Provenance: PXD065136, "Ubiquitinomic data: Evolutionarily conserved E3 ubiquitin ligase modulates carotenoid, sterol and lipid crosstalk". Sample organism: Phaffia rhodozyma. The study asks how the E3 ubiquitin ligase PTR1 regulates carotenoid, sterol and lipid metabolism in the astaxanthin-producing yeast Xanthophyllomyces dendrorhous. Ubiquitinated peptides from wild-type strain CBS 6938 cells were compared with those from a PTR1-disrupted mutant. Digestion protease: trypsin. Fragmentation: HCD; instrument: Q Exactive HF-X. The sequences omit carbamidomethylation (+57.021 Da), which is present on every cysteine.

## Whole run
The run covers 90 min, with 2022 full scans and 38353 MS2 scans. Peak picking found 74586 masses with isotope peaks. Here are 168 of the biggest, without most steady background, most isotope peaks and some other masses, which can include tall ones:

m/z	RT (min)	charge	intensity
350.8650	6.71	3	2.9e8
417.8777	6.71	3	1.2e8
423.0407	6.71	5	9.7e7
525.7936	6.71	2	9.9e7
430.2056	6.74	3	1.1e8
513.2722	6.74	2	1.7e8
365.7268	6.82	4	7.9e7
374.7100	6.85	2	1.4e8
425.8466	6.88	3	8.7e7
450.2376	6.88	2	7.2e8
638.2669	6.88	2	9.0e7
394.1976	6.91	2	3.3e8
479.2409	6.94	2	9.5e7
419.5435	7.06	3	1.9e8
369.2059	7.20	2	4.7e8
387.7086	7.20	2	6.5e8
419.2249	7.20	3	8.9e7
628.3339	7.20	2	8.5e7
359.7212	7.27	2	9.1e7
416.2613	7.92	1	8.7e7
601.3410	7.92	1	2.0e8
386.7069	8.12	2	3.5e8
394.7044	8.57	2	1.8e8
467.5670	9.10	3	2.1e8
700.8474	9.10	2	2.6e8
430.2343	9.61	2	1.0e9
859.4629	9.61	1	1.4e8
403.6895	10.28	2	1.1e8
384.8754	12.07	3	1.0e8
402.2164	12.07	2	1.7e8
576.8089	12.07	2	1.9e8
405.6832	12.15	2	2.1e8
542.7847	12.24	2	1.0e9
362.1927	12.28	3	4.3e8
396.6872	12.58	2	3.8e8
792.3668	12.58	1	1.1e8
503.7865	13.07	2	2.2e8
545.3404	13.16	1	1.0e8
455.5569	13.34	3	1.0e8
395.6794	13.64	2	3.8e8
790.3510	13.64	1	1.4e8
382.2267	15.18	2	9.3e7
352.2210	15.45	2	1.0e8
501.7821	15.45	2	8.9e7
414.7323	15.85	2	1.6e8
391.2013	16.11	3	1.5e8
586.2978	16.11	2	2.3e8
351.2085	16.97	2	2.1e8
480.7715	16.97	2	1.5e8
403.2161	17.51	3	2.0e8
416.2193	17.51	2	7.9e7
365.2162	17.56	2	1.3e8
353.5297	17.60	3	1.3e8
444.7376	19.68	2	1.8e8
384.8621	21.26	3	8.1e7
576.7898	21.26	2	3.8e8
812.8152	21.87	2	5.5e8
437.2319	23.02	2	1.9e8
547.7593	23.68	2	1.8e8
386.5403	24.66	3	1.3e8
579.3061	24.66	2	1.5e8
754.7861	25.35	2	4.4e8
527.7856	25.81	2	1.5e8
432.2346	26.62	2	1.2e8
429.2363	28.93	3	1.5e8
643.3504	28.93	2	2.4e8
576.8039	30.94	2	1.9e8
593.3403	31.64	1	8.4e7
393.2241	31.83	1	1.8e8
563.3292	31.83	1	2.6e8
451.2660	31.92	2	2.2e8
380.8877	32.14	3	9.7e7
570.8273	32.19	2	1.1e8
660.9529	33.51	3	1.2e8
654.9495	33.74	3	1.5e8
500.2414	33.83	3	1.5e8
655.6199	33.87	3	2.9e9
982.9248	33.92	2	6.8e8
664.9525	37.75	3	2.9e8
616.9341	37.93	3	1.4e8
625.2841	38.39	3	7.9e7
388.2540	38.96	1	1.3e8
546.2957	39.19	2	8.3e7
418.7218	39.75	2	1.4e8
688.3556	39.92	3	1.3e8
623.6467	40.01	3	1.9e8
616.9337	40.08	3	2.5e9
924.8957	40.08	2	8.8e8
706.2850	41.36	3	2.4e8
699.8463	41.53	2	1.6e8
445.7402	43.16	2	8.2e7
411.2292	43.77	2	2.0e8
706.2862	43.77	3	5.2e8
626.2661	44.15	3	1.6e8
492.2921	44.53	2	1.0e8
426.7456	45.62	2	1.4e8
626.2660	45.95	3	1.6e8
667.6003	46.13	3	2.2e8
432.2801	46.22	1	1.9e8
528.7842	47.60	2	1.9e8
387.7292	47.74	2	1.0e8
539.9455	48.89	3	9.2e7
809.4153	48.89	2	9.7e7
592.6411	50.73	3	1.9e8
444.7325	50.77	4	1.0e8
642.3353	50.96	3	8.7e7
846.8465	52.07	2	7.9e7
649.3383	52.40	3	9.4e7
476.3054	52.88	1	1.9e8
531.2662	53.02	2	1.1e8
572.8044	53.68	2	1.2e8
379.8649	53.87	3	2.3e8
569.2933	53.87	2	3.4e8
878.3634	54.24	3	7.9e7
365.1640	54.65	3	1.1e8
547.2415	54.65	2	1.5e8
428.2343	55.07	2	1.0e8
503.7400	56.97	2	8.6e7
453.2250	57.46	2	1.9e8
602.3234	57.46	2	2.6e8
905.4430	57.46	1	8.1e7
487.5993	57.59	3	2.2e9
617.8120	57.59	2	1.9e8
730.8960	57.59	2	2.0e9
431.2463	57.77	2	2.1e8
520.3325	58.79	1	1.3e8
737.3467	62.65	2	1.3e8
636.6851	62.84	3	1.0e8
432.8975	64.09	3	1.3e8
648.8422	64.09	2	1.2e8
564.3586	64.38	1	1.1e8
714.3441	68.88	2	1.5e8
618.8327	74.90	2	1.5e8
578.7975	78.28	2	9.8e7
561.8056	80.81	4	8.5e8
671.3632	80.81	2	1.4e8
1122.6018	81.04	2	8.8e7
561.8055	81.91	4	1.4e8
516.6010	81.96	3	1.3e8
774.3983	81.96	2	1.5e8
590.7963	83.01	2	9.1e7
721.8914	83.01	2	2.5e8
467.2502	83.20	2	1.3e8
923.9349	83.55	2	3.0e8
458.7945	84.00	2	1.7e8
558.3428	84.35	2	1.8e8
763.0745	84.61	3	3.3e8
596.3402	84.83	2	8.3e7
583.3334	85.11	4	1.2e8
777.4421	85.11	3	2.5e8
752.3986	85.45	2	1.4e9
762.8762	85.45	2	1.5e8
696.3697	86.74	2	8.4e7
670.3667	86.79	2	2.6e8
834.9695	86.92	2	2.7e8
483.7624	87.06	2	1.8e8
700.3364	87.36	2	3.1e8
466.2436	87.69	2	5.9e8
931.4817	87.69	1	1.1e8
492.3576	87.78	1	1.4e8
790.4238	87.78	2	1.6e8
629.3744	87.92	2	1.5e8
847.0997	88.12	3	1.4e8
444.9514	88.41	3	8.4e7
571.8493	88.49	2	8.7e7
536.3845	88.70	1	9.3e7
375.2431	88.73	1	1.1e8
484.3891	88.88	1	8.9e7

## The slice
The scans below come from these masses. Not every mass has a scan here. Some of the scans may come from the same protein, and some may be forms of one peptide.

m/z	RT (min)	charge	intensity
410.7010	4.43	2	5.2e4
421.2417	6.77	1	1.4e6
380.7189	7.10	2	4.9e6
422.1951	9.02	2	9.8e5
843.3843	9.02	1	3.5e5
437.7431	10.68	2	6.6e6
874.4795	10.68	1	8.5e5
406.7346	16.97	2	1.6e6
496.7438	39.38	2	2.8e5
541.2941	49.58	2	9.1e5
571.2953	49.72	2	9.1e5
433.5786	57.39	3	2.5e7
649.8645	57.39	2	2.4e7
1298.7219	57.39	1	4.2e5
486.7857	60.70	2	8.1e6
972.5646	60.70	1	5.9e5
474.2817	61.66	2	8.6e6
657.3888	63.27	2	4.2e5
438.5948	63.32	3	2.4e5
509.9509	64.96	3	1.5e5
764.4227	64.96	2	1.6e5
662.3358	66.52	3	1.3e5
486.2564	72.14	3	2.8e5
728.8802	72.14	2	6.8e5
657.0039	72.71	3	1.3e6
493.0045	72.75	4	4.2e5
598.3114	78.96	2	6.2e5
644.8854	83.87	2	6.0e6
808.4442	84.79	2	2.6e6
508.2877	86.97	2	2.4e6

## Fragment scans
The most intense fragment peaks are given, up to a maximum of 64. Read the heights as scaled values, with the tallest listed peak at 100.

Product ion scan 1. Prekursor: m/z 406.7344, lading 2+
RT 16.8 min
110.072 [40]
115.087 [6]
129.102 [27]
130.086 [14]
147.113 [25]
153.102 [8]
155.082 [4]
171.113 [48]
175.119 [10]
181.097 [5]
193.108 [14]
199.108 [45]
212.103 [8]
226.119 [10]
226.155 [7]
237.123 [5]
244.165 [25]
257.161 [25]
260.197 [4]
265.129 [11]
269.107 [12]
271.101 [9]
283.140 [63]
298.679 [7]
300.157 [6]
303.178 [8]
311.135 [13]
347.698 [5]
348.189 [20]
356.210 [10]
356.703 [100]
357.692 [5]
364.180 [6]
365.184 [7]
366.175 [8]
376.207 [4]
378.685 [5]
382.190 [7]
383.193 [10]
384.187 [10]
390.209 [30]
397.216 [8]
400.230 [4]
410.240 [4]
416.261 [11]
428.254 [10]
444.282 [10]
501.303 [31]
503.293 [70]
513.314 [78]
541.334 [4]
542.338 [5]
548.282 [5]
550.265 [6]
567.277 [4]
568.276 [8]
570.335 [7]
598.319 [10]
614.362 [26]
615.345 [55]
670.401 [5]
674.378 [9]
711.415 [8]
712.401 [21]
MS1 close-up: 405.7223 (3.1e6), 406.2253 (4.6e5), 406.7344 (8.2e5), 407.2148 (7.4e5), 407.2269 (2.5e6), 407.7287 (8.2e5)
Peak labels:
* 175.119 = y(1)
* 303.178 = y(2)
* 416.261 = y(3)
* 513.314 = y(4)
* 257.161 = y(4)^2+
* 614.362 = y(5)
* 711.415 = y(6)
* 356.210 = y(6)^2+
* 199.108 = b(2)
* 300.157 = b(3)
* 298.679 = y(5)-H2O^2+
* 347.698 = y(6)-NH3^2+
* 181.097 = b(2)-H2O
* 171.113 = a(2)
Suggested sequence: TPTPIQR
Estimated confidence: secure
Alternative assignments: none
Apparently also in the isolation window: TPNGPSIK (2+, m/z 407.23): y(1) 147.113, y(2) 260.197, y(4) 444.282, y(5) 501.303, y(6) 615.345, y(7) 712.401

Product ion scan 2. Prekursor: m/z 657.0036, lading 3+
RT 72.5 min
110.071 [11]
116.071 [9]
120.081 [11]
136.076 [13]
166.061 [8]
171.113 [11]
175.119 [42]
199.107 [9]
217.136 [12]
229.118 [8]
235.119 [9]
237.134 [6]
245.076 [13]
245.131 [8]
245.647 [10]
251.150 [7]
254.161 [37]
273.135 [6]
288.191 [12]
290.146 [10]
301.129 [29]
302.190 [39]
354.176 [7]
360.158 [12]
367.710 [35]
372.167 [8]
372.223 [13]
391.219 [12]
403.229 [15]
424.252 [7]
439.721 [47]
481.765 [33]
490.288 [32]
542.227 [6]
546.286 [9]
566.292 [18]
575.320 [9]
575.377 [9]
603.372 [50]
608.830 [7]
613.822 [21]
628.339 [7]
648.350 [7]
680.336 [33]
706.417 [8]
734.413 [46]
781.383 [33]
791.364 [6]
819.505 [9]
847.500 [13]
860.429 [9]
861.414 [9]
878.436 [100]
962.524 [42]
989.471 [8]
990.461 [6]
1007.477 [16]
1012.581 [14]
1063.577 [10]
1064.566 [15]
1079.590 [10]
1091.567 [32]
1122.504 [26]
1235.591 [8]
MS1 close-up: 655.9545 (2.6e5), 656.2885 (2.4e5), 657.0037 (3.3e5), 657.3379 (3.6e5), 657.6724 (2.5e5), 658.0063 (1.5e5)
Peak labels:
* 175.119 = y(1)
* 290.146 = y(2)
* 403.229 = y(3)
* 566.292 = y(4)
* 680.336 = y(5)
* 781.383 = y(6)
* 878.436 = y(7)
* 439.721 = y(7)^2+
* 1007.477 = y(8)
* 1122.504 = y(9)
* 1235.591 = y(10)
* 254.161 = b(2)
* 391.219 = b(3)
* 490.288 = b(4)
* 245.647 = b(4)^2+
* 603.372 = b(5)
* 302.190 = b(5)^2+
* 734.413 = b(6)
* 367.710 = b(6)^2+
* 847.500 = b(7)
* 424.252 = b(7)^2+
* 962.524 = b(8)
* 481.765 = b(8)^2+
* 1091.567 = b(9)
* 546.286 = b(9)^2+
* 860.429 = y(7)-H2O
* 861.414 = y(7)-NH3
* 989.471 = y(8)-H2O
* 237.134 = b(2)-NH3
* 575.377 = a(5)
* 706.417 = a(6)
* 819.505 = a(7)
* 1063.577 = a(9)
* 171.113 = PT-CO internal
* 199.107 = PT internal
* 217.136 = IM-CO internal
* 229.118 = LD internal
* 235.119 = PH internal
* 245.076 = DE internal
* 245.131 = IM internal
* 360.158 = MLD internal
* 110.071 = H immonium
* 136.076 = Y immonium
Suggested sequence: RPHVIMLDEPTNYLDR
Estimated confidence: secure
Alternative assignments: none

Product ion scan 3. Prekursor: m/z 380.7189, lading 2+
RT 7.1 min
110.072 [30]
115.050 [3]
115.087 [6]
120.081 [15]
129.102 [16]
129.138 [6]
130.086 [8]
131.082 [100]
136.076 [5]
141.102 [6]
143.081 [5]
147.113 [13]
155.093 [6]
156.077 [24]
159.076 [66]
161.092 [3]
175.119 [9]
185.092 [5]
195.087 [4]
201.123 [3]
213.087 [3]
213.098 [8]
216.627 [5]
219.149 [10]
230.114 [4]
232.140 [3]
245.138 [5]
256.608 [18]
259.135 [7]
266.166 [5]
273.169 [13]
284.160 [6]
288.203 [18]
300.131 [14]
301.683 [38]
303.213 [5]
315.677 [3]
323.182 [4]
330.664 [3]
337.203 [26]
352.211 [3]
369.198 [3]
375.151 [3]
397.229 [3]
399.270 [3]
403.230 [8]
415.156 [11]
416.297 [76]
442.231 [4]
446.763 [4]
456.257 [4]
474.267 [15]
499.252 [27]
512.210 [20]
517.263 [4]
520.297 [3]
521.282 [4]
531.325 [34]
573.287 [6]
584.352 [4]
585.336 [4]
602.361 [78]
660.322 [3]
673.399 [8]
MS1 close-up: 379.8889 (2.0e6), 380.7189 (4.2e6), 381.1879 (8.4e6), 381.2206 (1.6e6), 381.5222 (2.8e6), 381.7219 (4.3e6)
Peak labels:
* 147.113 = y(1)
* 303.213 = y(2)
* 416.297 = y(3)
* 531.325 = y(4)
* 266.166 = y(4)^2+
* 602.361 = y(5)
* 301.683 = y(5)^2+
* 673.399 = y(6)
* 337.203 = y(6)^2+
* 159.076 = b(2)
* 230.114 = b(3)
* 129.102 = y(1)-H2O
* 130.086 = y(1)-NH3
* 399.270 = y(3)-NH3
* 584.352 = y(5)-H2O
* 585.336 = y(5)-NH3
* 131.082 = a(2)
* 115.087 = AA-CO internal
* 143.081 = AA internal
* 456.257 = ADLR internal
Suggested sequence: SAADLRK
Estimated confidence: secure
Alternative assignments: none

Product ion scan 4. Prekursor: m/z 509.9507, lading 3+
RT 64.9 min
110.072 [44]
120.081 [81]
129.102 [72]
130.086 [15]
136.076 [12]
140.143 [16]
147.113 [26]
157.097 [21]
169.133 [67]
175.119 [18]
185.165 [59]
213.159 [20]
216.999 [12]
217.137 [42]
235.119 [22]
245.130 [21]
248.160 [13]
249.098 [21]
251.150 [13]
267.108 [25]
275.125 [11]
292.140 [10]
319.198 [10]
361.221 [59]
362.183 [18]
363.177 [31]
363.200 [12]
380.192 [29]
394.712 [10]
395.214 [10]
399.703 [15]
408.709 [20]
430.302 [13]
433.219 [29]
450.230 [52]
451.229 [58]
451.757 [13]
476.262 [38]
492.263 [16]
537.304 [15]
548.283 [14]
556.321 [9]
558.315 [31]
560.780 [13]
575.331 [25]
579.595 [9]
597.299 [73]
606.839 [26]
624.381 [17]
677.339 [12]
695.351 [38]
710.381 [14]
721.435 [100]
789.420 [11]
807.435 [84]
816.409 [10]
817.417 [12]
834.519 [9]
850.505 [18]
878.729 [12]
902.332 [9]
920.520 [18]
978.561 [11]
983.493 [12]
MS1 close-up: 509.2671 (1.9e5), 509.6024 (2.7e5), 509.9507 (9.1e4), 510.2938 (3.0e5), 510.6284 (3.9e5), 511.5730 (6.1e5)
Peak labels:
* 147.113 = y(1)
* 248.160 = y(2)
* 319.198 = y(3)
* 537.304 = y(5)
* 850.505 = y(8)
* 978.561 = y(9)
* 558.315 = y(10)^2+
* 606.839 = y(11)^2+
* 245.130 = b(2)
* 129.102 = y(1)-H2O
* 130.086 = y(1)-NH3
* 395.214 = b(4)-H2O
* 217.137 = a(2)
* 363.177 = PHQ internal
* 110.072 = H immonium
* 120.081 = F immonium
Suggested sequence: LMAPHQTLVFAATK
Estimated confidence: secure
Alternative assignments: none

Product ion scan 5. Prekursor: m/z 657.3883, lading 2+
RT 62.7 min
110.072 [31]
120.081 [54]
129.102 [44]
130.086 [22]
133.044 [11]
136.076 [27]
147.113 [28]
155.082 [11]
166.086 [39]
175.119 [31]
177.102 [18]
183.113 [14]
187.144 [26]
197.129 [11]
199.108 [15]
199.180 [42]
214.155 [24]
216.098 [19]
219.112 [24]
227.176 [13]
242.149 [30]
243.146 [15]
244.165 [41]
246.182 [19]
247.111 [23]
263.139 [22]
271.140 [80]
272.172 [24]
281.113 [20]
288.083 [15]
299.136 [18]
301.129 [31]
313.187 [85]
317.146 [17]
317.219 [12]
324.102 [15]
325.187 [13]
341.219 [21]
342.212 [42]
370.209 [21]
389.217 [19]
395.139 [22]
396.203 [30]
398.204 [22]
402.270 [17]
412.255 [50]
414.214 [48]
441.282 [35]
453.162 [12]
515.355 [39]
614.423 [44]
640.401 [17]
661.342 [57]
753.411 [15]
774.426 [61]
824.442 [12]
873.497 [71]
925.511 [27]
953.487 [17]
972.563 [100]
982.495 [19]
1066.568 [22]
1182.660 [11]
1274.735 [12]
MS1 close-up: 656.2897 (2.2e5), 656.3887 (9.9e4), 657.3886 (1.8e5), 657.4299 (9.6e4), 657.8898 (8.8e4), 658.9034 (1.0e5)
Peak labels:
* 175.119 = y(1)
* 661.342 = y(6)
* 774.426 = y(7)
* 873.497 = y(8)
* 972.563 = y(9)
* 342.212 = b(2)
* 441.282 = b(3)
* 325.187 = b(2)-NH3
* 242.149 = LGA internal
* 313.187 = LGAA internal
* 341.219 = VLGA internal
Suggested sequence: VK(gg)VVLGAATWR
Estimated confidence: secure
Alternative assignments: none

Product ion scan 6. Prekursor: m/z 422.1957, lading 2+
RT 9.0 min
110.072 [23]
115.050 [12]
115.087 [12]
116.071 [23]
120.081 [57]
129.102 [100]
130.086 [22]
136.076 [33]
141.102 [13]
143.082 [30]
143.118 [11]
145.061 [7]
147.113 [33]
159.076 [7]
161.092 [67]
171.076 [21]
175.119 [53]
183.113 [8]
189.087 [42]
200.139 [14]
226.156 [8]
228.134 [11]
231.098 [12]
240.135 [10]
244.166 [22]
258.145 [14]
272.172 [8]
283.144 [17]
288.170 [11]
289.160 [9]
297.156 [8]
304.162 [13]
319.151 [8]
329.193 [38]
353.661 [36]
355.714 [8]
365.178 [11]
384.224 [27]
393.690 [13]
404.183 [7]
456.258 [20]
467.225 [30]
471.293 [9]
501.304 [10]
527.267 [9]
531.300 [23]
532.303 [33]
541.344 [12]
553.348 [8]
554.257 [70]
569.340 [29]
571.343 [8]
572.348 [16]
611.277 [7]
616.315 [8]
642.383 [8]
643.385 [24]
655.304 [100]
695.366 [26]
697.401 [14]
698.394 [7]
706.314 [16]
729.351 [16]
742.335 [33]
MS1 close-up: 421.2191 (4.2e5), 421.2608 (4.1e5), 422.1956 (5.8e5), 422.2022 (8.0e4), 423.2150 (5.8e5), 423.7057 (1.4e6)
Peak labels:
* 175.119 = y(1)
* 304.162 = y(2)
* 467.225 = y(3)
* 554.257 = y(4)
* 655.304 = y(5)
* 742.335 = y(6)
* 189.087 = b(2)
* 319.151 = y(5)-H2O^2+
* 171.076 = b(2)-H2O
* 161.092 = a(2)
* 136.076 = Y immonium
Suggested sequence: TSTSYER
Estimated confidence: secure
Alternative assignments: none

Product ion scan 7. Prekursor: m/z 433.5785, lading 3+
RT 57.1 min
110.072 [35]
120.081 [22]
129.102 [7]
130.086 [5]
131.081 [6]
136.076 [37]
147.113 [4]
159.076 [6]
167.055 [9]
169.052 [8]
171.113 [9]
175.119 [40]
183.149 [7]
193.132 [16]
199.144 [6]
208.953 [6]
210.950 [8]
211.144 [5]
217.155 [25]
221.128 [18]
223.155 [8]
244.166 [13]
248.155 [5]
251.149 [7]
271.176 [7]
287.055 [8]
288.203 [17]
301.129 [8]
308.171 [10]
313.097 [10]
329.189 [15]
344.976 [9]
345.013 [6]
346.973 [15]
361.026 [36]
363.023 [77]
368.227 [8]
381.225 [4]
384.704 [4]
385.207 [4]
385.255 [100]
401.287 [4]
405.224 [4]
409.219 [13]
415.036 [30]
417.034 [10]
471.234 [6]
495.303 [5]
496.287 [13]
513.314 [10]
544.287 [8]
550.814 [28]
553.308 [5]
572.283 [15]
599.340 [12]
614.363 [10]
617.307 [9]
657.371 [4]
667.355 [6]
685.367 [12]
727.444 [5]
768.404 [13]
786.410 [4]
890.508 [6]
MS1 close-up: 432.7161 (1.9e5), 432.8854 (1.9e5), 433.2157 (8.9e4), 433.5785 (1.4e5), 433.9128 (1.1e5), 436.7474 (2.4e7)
Peak labels:
* 175.119 = y(1)
* 288.203 = y(2)
* 385.255 = y(3)
* 193.132 = y(3)^2+
* 513.314 = y(4)
* 614.363 = y(5)
* 727.444 = y(6)
* 890.508 = y(7)
* 599.340 = y(10)^2+
* 159.076 = b(2)
* 409.219 = b(4)
* 572.283 = b(5)
* 685.367 = b(6)
* 786.410 = b(7)
* 271.176 = y(2)-NH3
* 368.227 = y(3)-NH3
* 495.303 = y(4)-H2O
* 496.287 = y(4)-NH3
* 667.355 = b(6)-H2O
* 768.404 = b(7)-H2O
* 384.704 = b(7)-H2O^2+
* 131.081 = a(2)
* 244.166 = a(3)
* 381.225 = a(4)
* 544.287 = a(5)
* 657.371 = a(6)
* 171.113 = GL internal
* 183.149 = PL-CO internal
* 211.144 = PL internal
* 223.155 = LH-CO internal
* 251.149 = LH internal
* 301.129 = HY internal
* 308.171 = GLH internal
* 471.234 = GLHY internal
* 110.072 = H immonium
* 136.076 = Y immonium
Suggested sequence: TGLHYLTQPLR
Estimated confidence: secure
Alternative assignments: none

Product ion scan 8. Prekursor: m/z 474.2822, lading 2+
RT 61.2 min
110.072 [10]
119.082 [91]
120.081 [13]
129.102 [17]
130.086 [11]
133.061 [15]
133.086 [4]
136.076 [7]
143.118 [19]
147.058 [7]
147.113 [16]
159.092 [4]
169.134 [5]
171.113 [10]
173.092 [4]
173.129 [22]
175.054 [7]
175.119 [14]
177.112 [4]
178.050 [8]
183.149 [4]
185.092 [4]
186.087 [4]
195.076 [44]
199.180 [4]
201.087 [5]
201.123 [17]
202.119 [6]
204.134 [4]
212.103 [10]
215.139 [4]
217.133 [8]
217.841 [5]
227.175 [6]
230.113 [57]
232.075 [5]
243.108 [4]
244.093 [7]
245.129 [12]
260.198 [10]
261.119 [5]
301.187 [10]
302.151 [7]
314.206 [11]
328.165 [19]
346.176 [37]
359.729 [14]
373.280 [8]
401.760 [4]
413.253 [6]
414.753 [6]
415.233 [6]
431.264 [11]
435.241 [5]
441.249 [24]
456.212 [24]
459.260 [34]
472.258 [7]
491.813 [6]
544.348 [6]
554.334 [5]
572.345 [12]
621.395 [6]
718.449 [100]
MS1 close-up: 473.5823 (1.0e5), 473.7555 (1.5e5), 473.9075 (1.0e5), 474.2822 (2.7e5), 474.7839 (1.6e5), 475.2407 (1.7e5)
Peak labels:
* 147.113 = y(1)
* 260.198 = y(2)
* 373.280 = y(3)
* 621.395 = y(5)
* 718.449 = y(6)
* 359.729 = y(6)^2+
* 230.113 = b(2)
* 129.102 = y(1)-H2O
* 130.086 = y(1)-NH3
* 414.753 = y(7)-H2O^2+
* 212.103 = b(2)-H2O
* 202.119 = a(2)
* 328.165 = PFT-H2O internal
* 346.176 = PFT internal
* 459.260 = PFTI internal
* 572.345 = PFTII internal
* 120.081 = F immonium
Suggested sequence: TQPFTIIK
Estimated confidence: favoured
Alternative assignments: none

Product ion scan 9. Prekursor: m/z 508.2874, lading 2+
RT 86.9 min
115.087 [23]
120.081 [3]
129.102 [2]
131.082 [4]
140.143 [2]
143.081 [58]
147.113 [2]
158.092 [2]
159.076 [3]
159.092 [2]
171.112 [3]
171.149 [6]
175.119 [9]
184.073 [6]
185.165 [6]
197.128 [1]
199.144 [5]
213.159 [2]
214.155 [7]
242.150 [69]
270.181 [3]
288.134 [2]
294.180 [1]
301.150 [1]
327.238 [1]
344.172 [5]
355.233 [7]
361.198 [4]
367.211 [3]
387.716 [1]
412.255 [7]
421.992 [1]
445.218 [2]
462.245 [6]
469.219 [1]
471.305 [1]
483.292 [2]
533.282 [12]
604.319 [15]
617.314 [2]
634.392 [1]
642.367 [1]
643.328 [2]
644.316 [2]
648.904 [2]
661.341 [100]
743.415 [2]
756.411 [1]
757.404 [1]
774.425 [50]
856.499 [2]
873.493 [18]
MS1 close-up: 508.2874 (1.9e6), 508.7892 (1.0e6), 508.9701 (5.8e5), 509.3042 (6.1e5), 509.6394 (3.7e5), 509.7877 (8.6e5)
Relative to scan 5, the neutral mass is about 298.20 Da lighter. Recurring here: scan 5's y(1), y(6), y(7) and y(8). Shifted by that mass: that scan's b(3) to 143.081 (b(1) here).
Peak labels:
* 175.119 = y(1)
* 361.198 = y(2)
* 462.245 = y(3)
* 533.282 = y(4)
* 604.319 = y(5)
* 661.341 = y(6)
* 774.425 = y(7)
* 387.716 = y(7)^2+
* 873.493 = y(8)
* 143.081 = b(1)
* 242.150 = b(2)
* 355.233 = b(3)
* 412.255 = b(4)
* 483.292 = b(5)
* 158.092 = y(1)-NH3
* 344.172 = y(2)-NH3
* 445.218 = y(3)-NH3
* 643.328 = y(6)-H2O
* 644.316 = y(6)-NH3
* 756.411 = y(7)-H2O
* 757.404 = y(7)-NH3
* 115.087 = a(1)
* 214.155 = a(2)
* 327.238 = a(3)
* 171.112 = LG internal
* 185.165 = VL-CO internal
* 213.159 = VL internal
* 270.181 = VLG internal
* 288.134 = TW internal
* 301.150 = GAAT internal
* 159.092 = W immonium
Suggested sequence: (carb)-VVLGAATWR
Estimated confidence: probable
Alternative assignments: none

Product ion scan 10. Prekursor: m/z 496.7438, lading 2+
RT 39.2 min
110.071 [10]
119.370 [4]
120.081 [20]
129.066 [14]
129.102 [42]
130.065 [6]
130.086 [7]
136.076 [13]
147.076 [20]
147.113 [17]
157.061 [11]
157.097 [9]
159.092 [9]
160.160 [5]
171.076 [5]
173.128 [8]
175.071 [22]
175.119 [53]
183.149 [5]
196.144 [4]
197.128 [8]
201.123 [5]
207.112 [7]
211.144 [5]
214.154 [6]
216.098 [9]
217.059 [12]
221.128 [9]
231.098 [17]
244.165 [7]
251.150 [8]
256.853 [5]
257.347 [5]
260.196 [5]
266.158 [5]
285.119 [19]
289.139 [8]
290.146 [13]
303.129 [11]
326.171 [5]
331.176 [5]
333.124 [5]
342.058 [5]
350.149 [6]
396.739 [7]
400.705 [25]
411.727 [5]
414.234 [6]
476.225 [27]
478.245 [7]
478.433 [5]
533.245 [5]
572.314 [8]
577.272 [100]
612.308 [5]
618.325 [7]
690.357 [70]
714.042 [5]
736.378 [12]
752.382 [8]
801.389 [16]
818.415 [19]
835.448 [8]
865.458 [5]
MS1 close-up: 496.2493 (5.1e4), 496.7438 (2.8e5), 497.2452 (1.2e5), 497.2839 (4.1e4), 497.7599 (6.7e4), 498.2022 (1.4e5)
Peak labels:
* 175.119 = y(1)
* 290.146 = y(2)
* 476.225 = y(3)
* 577.272 = y(4)
* 289.139 = y(4)^2+
* 690.357 = y(5)
* 818.415 = y(6)
* 175.071 = b(2)
* 303.129 = b(3)
* 801.389 = y(6)-NH3
* 400.705 = y(6)-H2O^2+
* 157.061 = b(2)-H2O
* 285.119 = b(3)-H2O
* 147.076 = a(2)
* 216.098 = SQ internal
* 159.092 = W immonium
Suggested sequence: SSQITWDR
Estimated confidence: secure
Alternative assignments: none

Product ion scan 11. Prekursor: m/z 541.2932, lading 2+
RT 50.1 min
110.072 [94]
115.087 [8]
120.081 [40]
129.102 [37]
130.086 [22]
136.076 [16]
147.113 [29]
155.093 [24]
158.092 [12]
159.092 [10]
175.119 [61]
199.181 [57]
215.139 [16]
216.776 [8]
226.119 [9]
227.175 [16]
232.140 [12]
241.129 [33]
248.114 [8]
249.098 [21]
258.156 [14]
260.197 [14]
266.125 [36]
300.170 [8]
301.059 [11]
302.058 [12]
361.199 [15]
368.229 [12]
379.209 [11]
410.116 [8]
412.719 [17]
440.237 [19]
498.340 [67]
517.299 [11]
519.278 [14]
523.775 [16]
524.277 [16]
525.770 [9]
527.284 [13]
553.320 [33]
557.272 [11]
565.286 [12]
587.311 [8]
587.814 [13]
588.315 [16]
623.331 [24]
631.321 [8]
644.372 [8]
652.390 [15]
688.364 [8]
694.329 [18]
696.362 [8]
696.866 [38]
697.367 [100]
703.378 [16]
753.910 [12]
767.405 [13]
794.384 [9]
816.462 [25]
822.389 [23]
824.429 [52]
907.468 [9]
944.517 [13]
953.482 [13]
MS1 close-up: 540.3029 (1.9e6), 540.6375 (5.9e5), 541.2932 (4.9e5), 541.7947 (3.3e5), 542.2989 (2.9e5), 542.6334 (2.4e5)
Peak labels:
* 147.113 = y(1)
* 260.197 = y(2)
* 517.299 = y(4)
* 703.378 = y(5)
* 816.462 = y(6)
* 944.517 = y(7)
* 266.125 = b(2)
* 379.209 = b(3)
* 565.286 = b(4)
* 694.329 = b(5)
* 822.389 = b(6)
* 129.102 = y(1)-H2O
* 130.086 = y(1)-NH3
* 248.114 = b(2)-H2O
* 249.098 = b(2)-NH3
* 361.199 = b(3)-H2O
* 557.272 = QLWE internal
* 110.072 = H immonium
* 159.092 = W immonium
Suggested sequence: HQLWEQIK
Estimated confidence: secure
Alternative assignments: none

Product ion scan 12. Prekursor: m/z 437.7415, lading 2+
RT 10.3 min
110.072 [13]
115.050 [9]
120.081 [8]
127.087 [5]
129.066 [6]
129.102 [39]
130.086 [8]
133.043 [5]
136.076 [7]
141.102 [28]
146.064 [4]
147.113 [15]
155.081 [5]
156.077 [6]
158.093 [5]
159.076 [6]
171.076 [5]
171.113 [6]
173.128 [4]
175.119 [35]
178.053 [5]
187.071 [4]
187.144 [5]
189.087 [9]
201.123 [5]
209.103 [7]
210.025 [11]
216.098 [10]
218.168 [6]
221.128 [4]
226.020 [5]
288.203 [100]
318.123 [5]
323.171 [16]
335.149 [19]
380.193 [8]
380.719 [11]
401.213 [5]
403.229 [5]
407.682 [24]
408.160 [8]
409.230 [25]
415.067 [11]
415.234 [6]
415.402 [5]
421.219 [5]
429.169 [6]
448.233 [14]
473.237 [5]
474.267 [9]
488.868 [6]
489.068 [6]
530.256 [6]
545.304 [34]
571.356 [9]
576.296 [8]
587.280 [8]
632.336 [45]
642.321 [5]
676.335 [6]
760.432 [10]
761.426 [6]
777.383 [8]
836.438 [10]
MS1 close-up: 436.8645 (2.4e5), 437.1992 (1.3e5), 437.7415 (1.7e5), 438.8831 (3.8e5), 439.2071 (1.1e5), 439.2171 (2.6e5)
Peak labels:
* 175.119 = y(1)
* 288.203 = y(2)
* 403.229 = y(3)
* 474.267 = y(4)
* 545.304 = y(5)
* 632.336 = y(6)
* 401.213 = b(3)
* 587.280 = b(5)
* 158.093 = y(1)-NH3
Suggested sequence: K(gg)SAADLR
Estimated confidence: secure
Alternative assignments: none

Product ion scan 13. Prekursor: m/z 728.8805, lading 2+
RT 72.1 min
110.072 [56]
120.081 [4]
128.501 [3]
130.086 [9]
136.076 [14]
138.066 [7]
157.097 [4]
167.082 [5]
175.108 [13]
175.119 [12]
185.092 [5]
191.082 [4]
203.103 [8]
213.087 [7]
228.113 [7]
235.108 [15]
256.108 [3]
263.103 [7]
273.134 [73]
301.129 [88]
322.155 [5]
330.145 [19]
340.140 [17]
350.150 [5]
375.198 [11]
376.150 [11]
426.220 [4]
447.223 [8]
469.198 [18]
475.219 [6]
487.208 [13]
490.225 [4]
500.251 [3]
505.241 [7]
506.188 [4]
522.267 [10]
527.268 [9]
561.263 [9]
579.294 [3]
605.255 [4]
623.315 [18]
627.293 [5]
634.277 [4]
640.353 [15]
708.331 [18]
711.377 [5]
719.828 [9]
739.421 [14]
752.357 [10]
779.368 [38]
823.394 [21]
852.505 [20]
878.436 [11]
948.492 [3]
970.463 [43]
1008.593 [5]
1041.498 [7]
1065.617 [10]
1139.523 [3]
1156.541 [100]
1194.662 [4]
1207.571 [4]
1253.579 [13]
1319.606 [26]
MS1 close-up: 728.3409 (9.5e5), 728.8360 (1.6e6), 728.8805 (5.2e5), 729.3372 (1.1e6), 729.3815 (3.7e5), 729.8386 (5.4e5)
Peak labels:
* 175.119 = y(1)
* 426.220 = y(3)
* 527.268 = y(4)
* 640.353 = y(5)
* 739.421 = y(6)
* 852.505 = y(7)
* 1008.593 = y(9)
* 1065.617 = y(10)
* 1194.662 = y(11)
* 263.103 = b(2)
* 506.188 = b(5)
* 605.255 = b(6)
* 235.108 = a(2)
* 110.072 = H immonium
* 120.081 = F immonium
Suggested sequence: DFEGGVLVITHNR
Estimated confidence: secure
Alternative assignments: none

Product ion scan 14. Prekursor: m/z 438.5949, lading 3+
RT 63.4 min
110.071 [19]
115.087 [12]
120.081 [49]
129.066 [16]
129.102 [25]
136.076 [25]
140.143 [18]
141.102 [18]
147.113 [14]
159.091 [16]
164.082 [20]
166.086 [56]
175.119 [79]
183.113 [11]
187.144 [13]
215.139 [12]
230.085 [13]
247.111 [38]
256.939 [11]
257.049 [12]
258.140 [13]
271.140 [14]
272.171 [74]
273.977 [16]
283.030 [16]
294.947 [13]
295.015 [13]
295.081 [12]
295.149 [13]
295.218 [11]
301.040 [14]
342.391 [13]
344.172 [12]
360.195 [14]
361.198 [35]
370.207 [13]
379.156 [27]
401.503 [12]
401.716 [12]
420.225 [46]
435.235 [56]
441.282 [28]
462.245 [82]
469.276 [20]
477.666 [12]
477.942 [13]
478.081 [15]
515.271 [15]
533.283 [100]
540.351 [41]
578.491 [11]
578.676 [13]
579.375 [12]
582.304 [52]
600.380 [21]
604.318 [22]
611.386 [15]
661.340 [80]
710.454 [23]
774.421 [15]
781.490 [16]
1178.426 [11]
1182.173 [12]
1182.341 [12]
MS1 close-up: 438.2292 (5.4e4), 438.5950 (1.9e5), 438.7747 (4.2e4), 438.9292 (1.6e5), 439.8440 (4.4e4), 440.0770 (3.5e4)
Same neutral mass as scan 5, at another charge. The peaks in common include that scan's b(3), y(1), y(6) and y(7).
Peak labels:
* 175.119 = y(1)
* 361.198 = y(2)
* 462.245 = y(3)
* 533.283 = y(4)
* 604.318 = y(5)
* 661.340 = y(6)
* 774.421 = y(7)
* 441.282 = b(3)
* 540.351 = b(4)
* 710.454 = b(6)
* 781.490 = b(7)
* 344.172 = y(2)-NH3
* 515.271 = y(4)-H2O
* 258.140 = y(4)-H2O^2+
* 159.091 = W immonium
Suggested sequence: VK(gg)VVLGAATWR
Estimated confidence: secure
Alternative assignments: none

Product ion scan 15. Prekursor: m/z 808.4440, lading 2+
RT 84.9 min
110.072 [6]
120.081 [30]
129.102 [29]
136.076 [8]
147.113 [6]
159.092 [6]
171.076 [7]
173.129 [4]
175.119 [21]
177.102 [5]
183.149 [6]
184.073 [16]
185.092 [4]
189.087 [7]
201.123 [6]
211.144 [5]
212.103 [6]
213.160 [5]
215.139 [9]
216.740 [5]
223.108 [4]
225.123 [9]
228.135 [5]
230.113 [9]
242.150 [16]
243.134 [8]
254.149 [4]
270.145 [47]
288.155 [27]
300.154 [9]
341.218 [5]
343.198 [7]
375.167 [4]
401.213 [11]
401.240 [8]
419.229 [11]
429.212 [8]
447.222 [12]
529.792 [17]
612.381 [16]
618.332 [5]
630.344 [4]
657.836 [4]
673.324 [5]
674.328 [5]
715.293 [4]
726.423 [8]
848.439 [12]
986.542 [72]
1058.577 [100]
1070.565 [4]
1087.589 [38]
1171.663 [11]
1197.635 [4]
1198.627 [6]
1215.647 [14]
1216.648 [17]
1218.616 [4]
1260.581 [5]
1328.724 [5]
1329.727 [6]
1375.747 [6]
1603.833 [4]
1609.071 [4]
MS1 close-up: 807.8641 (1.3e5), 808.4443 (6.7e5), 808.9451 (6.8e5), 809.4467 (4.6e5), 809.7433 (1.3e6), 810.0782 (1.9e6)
Peak labels:
* 175.119 = y(1)
* 612.381 = y(5)
* 726.423 = y(6)
* 986.542 = y(8)
* 1087.589 = y(9)
* 1215.647 = y(10)
* 1328.724 = y(11)
* 189.087 = b(2)
* 288.155 = b(3)
* 401.240 = b(4)
* 630.344 = b(6)
* 1070.565 = y(9)-NH3
* 1198.627 = y(10)-NH3
* 171.076 = b(2)-H2O
* 270.145 = b(3)-H2O
* 341.218 = VLQ internal
* 343.198 = LQT internal
* 375.167 = PYN internal
* 136.076 = Y immonium
* 1216.648 = y(10) isotope
* 1329.727 = y(11) isotope
Suggested sequence: STVLQTPYNPLNLR
Estimated confidence: secure
Alternative assignments: none

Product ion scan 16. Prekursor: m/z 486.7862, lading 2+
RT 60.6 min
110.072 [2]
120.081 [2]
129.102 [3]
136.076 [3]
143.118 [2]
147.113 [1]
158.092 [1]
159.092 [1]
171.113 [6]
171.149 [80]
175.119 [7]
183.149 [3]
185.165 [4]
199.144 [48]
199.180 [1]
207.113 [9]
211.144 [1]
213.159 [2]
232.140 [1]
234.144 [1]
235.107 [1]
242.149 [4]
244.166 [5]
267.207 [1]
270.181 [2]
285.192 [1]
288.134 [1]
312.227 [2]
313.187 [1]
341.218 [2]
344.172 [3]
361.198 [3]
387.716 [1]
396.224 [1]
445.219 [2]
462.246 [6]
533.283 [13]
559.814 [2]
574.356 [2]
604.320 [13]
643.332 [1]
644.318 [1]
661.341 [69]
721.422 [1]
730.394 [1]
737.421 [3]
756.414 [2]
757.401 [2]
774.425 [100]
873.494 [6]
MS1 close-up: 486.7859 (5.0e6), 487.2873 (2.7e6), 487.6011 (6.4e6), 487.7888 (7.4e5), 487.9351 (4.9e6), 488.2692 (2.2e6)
Compared with scan 9, this peptide measures about 43.00 Da lighter. Shared peaks include that scan's y(2), y(3), y(4), y(5), y(6), y(7), y(7)^2+ and y(8). Moved by the same mass: scan 9's b(2) to 199.144, b(3) to 312.227.
Peak labels:
* 175.119 = y(1)
* 361.198 = y(2)
* 462.246 = y(3)
* 533.283 = y(4)
* 604.320 = y(5)
* 661.341 = y(6)
* 774.425 = y(7)
* 387.716 = y(7)^2+
* 873.494 = y(8)
* 199.144 = b(2)
* 312.227 = b(3)
* 158.092 = y(1)-NH3
* 344.172 = y(2)-NH3
* 445.219 = y(3)-NH3
* 643.332 = y(6)-H2O
* 644.318 = y(6)-NH3
* 756.414 = y(7)-H2O
* 757.401 = y(7)-NH3
* 171.149 = a(2)
* 143.118 = LG-CO internal
* 171.113 = LG internal
* 185.165 = VL-CO internal
* 213.159 = VL internal
* 242.149 = LGA internal
* 270.181 = VLG internal
* 288.134 = TW internal
* 313.187 = LGAA internal
* 341.218 = VLGA internal
* 159.092 = W immonium
Suggested sequence: VVLGAATWR
Estimated confidence: secure
Alternative assignments: none

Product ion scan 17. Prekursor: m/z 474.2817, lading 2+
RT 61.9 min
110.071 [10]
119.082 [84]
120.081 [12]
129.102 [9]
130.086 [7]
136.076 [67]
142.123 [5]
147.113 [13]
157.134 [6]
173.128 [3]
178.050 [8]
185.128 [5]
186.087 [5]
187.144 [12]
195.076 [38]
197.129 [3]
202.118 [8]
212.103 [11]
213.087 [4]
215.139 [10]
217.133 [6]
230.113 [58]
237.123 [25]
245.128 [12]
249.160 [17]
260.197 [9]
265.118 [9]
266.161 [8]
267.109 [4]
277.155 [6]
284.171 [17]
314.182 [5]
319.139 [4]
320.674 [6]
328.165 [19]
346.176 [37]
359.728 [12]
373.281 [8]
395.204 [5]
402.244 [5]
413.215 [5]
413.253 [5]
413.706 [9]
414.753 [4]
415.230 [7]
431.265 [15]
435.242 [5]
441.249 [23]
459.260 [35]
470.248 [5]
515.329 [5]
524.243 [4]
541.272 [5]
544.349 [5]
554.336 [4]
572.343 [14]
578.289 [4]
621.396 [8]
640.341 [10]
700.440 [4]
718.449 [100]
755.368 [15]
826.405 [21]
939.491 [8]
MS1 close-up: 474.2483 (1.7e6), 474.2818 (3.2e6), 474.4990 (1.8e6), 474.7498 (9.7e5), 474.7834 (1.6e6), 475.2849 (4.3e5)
Peak labels:
* 147.113 = y(1)
* 260.197 = y(2)
* 373.281 = y(3)
* 621.396 = y(5)
* 718.449 = y(6)
* 359.728 = y(6)^2+
* 230.113 = b(2)
* 129.102 = y(1)-H2O
* 130.086 = y(1)-NH3
* 700.440 = y(6)-H2O
* 414.753 = y(7)-H2O^2+
* 212.103 = b(2)-H2O
* 213.087 = b(2)-NH3
* 202.118 = a(2)
* 328.165 = PFT-H2O internal
* 346.176 = PFT internal
* 459.260 = PFTI internal
* 572.343 = PFTII internal
* 120.081 = F immonium
Suggested sequence: TQPFTIIK
Estimated confidence: favoured
Alternative assignments: none

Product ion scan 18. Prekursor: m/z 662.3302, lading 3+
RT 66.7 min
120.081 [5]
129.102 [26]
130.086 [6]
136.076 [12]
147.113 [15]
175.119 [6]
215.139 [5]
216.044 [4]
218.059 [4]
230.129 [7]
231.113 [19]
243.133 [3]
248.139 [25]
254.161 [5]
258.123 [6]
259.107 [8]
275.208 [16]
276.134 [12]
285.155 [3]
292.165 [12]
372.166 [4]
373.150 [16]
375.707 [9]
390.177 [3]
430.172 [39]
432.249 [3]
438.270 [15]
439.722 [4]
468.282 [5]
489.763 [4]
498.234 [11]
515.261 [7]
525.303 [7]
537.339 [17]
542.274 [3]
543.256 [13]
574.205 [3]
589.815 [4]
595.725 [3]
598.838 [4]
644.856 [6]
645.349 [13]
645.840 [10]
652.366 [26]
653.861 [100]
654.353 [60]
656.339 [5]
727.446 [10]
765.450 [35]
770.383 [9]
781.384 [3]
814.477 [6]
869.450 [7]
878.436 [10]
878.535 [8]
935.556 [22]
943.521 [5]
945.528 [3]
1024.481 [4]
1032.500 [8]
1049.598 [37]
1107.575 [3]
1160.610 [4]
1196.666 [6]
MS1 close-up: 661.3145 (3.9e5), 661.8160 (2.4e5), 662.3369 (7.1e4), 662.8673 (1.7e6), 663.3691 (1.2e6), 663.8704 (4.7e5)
Peak labels:
* 175.119 = y(1)
* 781.384 = y(6)
* 878.436 = y(7)
* 439.722 = y(7)^2+
* 254.161 = b(2)
* 375.707 = b(6)^2+
* 432.249 = b(7)^2+
* 489.763 = b(8)^2+
* 136.076 = Y immonium
Suggested sequence: RPHVIM(ox)LDEPTNYLDR
Estimated confidence: uncertain
Alternative assignments: none

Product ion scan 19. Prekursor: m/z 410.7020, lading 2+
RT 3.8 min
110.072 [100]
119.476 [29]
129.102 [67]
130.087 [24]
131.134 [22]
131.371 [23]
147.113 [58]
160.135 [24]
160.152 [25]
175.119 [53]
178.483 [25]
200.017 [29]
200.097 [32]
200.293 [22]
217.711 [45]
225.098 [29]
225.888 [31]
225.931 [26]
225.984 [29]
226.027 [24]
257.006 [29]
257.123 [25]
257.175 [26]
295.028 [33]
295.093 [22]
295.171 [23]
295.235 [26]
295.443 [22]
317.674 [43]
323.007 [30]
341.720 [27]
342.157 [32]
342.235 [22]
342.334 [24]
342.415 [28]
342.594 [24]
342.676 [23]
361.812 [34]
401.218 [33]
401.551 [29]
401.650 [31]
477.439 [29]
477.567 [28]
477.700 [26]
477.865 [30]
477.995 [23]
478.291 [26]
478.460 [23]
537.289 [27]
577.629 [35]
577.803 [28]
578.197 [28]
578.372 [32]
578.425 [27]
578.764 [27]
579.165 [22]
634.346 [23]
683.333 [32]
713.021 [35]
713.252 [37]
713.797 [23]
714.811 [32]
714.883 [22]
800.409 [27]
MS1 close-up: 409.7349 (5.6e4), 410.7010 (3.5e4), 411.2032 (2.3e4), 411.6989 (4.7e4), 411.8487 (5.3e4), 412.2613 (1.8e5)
Peak labels:
* 147.113 = y(1)
* 683.333 = y(7)
* 225.098 = b(2)
* 129.102 = y(1)-H2O
* 130.087 = y(1)-NH3
* 110.072 = H immonium
Suggested sequence: HSSSFGAK
Estimated confidence: probable
Alternative assignments: none

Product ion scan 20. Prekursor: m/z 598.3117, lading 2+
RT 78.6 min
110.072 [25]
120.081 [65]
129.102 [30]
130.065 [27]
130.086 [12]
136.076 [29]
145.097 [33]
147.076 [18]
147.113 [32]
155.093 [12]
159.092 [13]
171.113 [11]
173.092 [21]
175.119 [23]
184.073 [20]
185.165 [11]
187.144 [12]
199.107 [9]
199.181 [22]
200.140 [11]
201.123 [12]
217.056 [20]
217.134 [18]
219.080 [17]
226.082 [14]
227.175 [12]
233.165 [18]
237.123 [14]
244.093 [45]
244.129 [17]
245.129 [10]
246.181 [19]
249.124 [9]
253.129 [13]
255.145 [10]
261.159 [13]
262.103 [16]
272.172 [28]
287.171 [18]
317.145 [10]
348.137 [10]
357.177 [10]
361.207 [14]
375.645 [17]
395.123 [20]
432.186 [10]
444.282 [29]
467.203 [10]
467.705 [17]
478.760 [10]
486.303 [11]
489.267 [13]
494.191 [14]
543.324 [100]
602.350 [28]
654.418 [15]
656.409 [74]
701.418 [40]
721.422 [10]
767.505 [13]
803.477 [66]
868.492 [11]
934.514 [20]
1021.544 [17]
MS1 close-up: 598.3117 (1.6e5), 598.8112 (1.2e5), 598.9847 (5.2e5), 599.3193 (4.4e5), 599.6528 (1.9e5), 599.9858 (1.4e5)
Peak labels:
* 175.119 = y(1)
* 272.172 = y(2)
* 486.303 = y(4)
* 543.324 = y(5)
* 656.409 = y(6)
* 803.477 = y(7)
* 934.514 = y(8)
* 1021.544 = y(9)
* 262.103 = b(3)
* 255.145 = y(2)-NH3
* 244.093 = b(3)-H2O
* 147.076 = a(2)
* 120.081 = F immonium
Suggested sequence: SSSMFLGTIPR
Estimated confidence: secure
Alternative assignments: none

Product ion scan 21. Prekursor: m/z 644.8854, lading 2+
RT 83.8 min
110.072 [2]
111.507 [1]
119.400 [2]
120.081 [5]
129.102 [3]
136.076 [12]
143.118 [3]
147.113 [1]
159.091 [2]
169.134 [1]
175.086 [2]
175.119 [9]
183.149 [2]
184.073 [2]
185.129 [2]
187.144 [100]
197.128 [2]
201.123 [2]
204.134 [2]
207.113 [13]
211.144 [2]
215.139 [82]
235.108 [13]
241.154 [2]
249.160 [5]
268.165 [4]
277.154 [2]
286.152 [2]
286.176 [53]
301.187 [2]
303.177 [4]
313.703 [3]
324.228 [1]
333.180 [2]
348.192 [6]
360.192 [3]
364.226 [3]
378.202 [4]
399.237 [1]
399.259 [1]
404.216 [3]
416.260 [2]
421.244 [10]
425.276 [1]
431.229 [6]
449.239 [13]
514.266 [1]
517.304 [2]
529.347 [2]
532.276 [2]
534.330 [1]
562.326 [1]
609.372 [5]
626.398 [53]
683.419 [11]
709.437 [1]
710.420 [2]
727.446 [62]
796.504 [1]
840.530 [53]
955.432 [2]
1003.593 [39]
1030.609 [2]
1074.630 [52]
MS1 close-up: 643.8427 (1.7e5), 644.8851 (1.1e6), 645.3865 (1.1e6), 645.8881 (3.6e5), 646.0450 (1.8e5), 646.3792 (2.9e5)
Peak labels:
* 175.119 = y(1)
* 303.177 = y(2)
* 416.260 = y(3)
* 529.347 = y(4)
* 626.398 = y(5)
* 313.703 = y(5)^2+
* 727.446 = y(6)
* 364.226 = y(6)^2+
* 840.530 = y(7)
* 1003.593 = y(8)
* 1074.630 = y(9)
* 215.139 = b(2)
* 286.176 = b(3)
* 449.239 = b(4)
* 562.326 = b(5)
* 286.152 = y(2)-NH3
* 399.237 = y(3)-NH3
* 609.372 = y(5)-NH3
* 709.437 = y(6)-H2O
* 710.420 = y(6)-NH3
* 197.128 = b(2)-H2O
* 268.165 = b(3)-H2O
* 431.229 = b(4)-H2O
* 187.144 = a(2)
* 421.244 = a(4)
* 534.330 = a(5)
* 183.149 = PL-CO internal
* 185.129 = LA internal
* 207.113 = AY-CO internal
* 211.144 = PL internal
* 235.108 = AY internal
* 249.160 = YI-CO internal
* 277.154 = YI internal
* 324.228 = PLI internal
* 348.192 = LAY internal
* 360.192 = YIT-H2O internal
* 378.202 = YIT internal
* 425.276 = ITPL internal
* 136.076 = Y immonium
Suggested sequence: TLAYITPLIQR
Estimated confidence: secure
Alternative assignments: none

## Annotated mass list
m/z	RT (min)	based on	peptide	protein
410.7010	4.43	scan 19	HSSSFGAK	RNA helicase (A0A0F7SHW0)
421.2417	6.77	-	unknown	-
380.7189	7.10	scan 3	SAADLRK	Elongation factor 3 (A0A0F7SH72)
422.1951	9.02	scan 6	TSTSYER	RNA helicase (A0A0F7SHW0)
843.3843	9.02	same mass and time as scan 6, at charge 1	TSTSYER	RNA helicase (A0A0F7SHW0)
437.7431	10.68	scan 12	K(gg)SAADLR	Elongation factor 3 (A0A0F7SH72)
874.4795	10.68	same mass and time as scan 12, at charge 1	K(gg)SAADLR	Elongation factor 3 (A0A0F7SH72)
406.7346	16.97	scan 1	TPTPIQR	RNA helicase (A0A0F7SHW0)
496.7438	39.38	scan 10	SSQITWDR	RNA helicase (A0A0F7SHW0)
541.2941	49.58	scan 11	HQLWEQIK	Small ribosomal subunit protein mS33 (A0A0F7SVM5)
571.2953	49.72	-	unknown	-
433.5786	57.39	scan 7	TGLHYLTQPLR	Small ribosomal subunit protein mS33 (A0A0F7SVM5)
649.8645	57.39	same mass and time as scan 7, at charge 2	TGLHYLTQPLR	Small ribosomal subunit protein mS33 (A0A0F7SVM5)
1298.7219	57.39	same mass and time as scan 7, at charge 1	TGLHYLTQPLR	Small ribosomal subunit protein mS33 (A0A0F7SVM5)
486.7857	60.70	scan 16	VVLGAATWR	Elongation factor 3 (A0A0F7SH72)
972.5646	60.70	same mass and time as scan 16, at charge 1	VVLGAATWR	Elongation factor 3 (A0A0F7SH72)
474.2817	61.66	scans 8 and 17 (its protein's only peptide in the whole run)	TQPFTIIK (uncertain)	Large ribosomal subunit protein mL49 (A0A0F7SR67), if the peptide is right (rests on one peptide)
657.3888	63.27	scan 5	VK(gg)VVLGAATWR	Elongation factor 3 (A0A0F7SH72)
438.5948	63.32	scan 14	VK(gg)VVLGAATWR	Elongation factor 3 (A0A0F7SH72)
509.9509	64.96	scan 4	LMAPHQTLVFAATK	RNA helicase (A0A0F7SHW0)
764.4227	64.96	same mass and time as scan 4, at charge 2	LMAPHQTLVFAATK	RNA helicase (A0A0F7SHW0)
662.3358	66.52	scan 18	RPHVIM(ox)LDEPTNYLDR (only a guess)	Elongation factor 3 (A0A0F7SH72), if the peptide is right
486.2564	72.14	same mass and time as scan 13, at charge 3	DFEGGVLVITHNR	Elongation factor 3 (A0A0F7SH72)
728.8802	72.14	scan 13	DFEGGVLVITHNR	Elongation factor 3 (A0A0F7SH72)
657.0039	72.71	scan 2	RPHVIMLDEPTNYLDR	Elongation factor 3 (A0A0F7SH72)
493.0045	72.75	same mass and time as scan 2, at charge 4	RPHVIMLDEPTNYLDR	Elongation factor 3 (A0A0F7SH72)
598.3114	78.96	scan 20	SSSMFLGTIPR	RNA helicase (A0A0F7SHW0)
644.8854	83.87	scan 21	TLAYITPLIQR	RNA helicase (A0A0F7SHW0)
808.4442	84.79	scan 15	STVLQTPYNPLNLR	Small ribosomal subunit protein mS33 (A0A0F7SVM5)
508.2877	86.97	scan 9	(carb)-VVLGAATWR	Elongation factor 3 (A0A0F7SH72)

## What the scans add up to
- Scans 1, 4, 6, 10, 19, 20 and 21: 7 peptides of RNA helicase (A0A0F7SHW0, Phaffia rhodozyma). These scans cover residues 260-266, 291-301, 306-313, 548-561, 688-698, 972-979 and 1068-1074 of its 1151 residues.
- Scans 2, 3, 5, 9, 12, 13, 14 and 16: 6 peptides of Elongation factor 3 (A0A0F7SH72, Phaffia rhodozyma). These scans cover residues 899-925, 937-949 and 1012-1019 of its 1040 residues. Scan 18 may belong here too.
- Scans 7, 11 and 15: 3 peptides of Small ribosomal subunit protein mS33 (A0A0F7SVM5, Phaffia rhodozyma). These scans cover residues 19-43 and 75-82 of its 108 residues.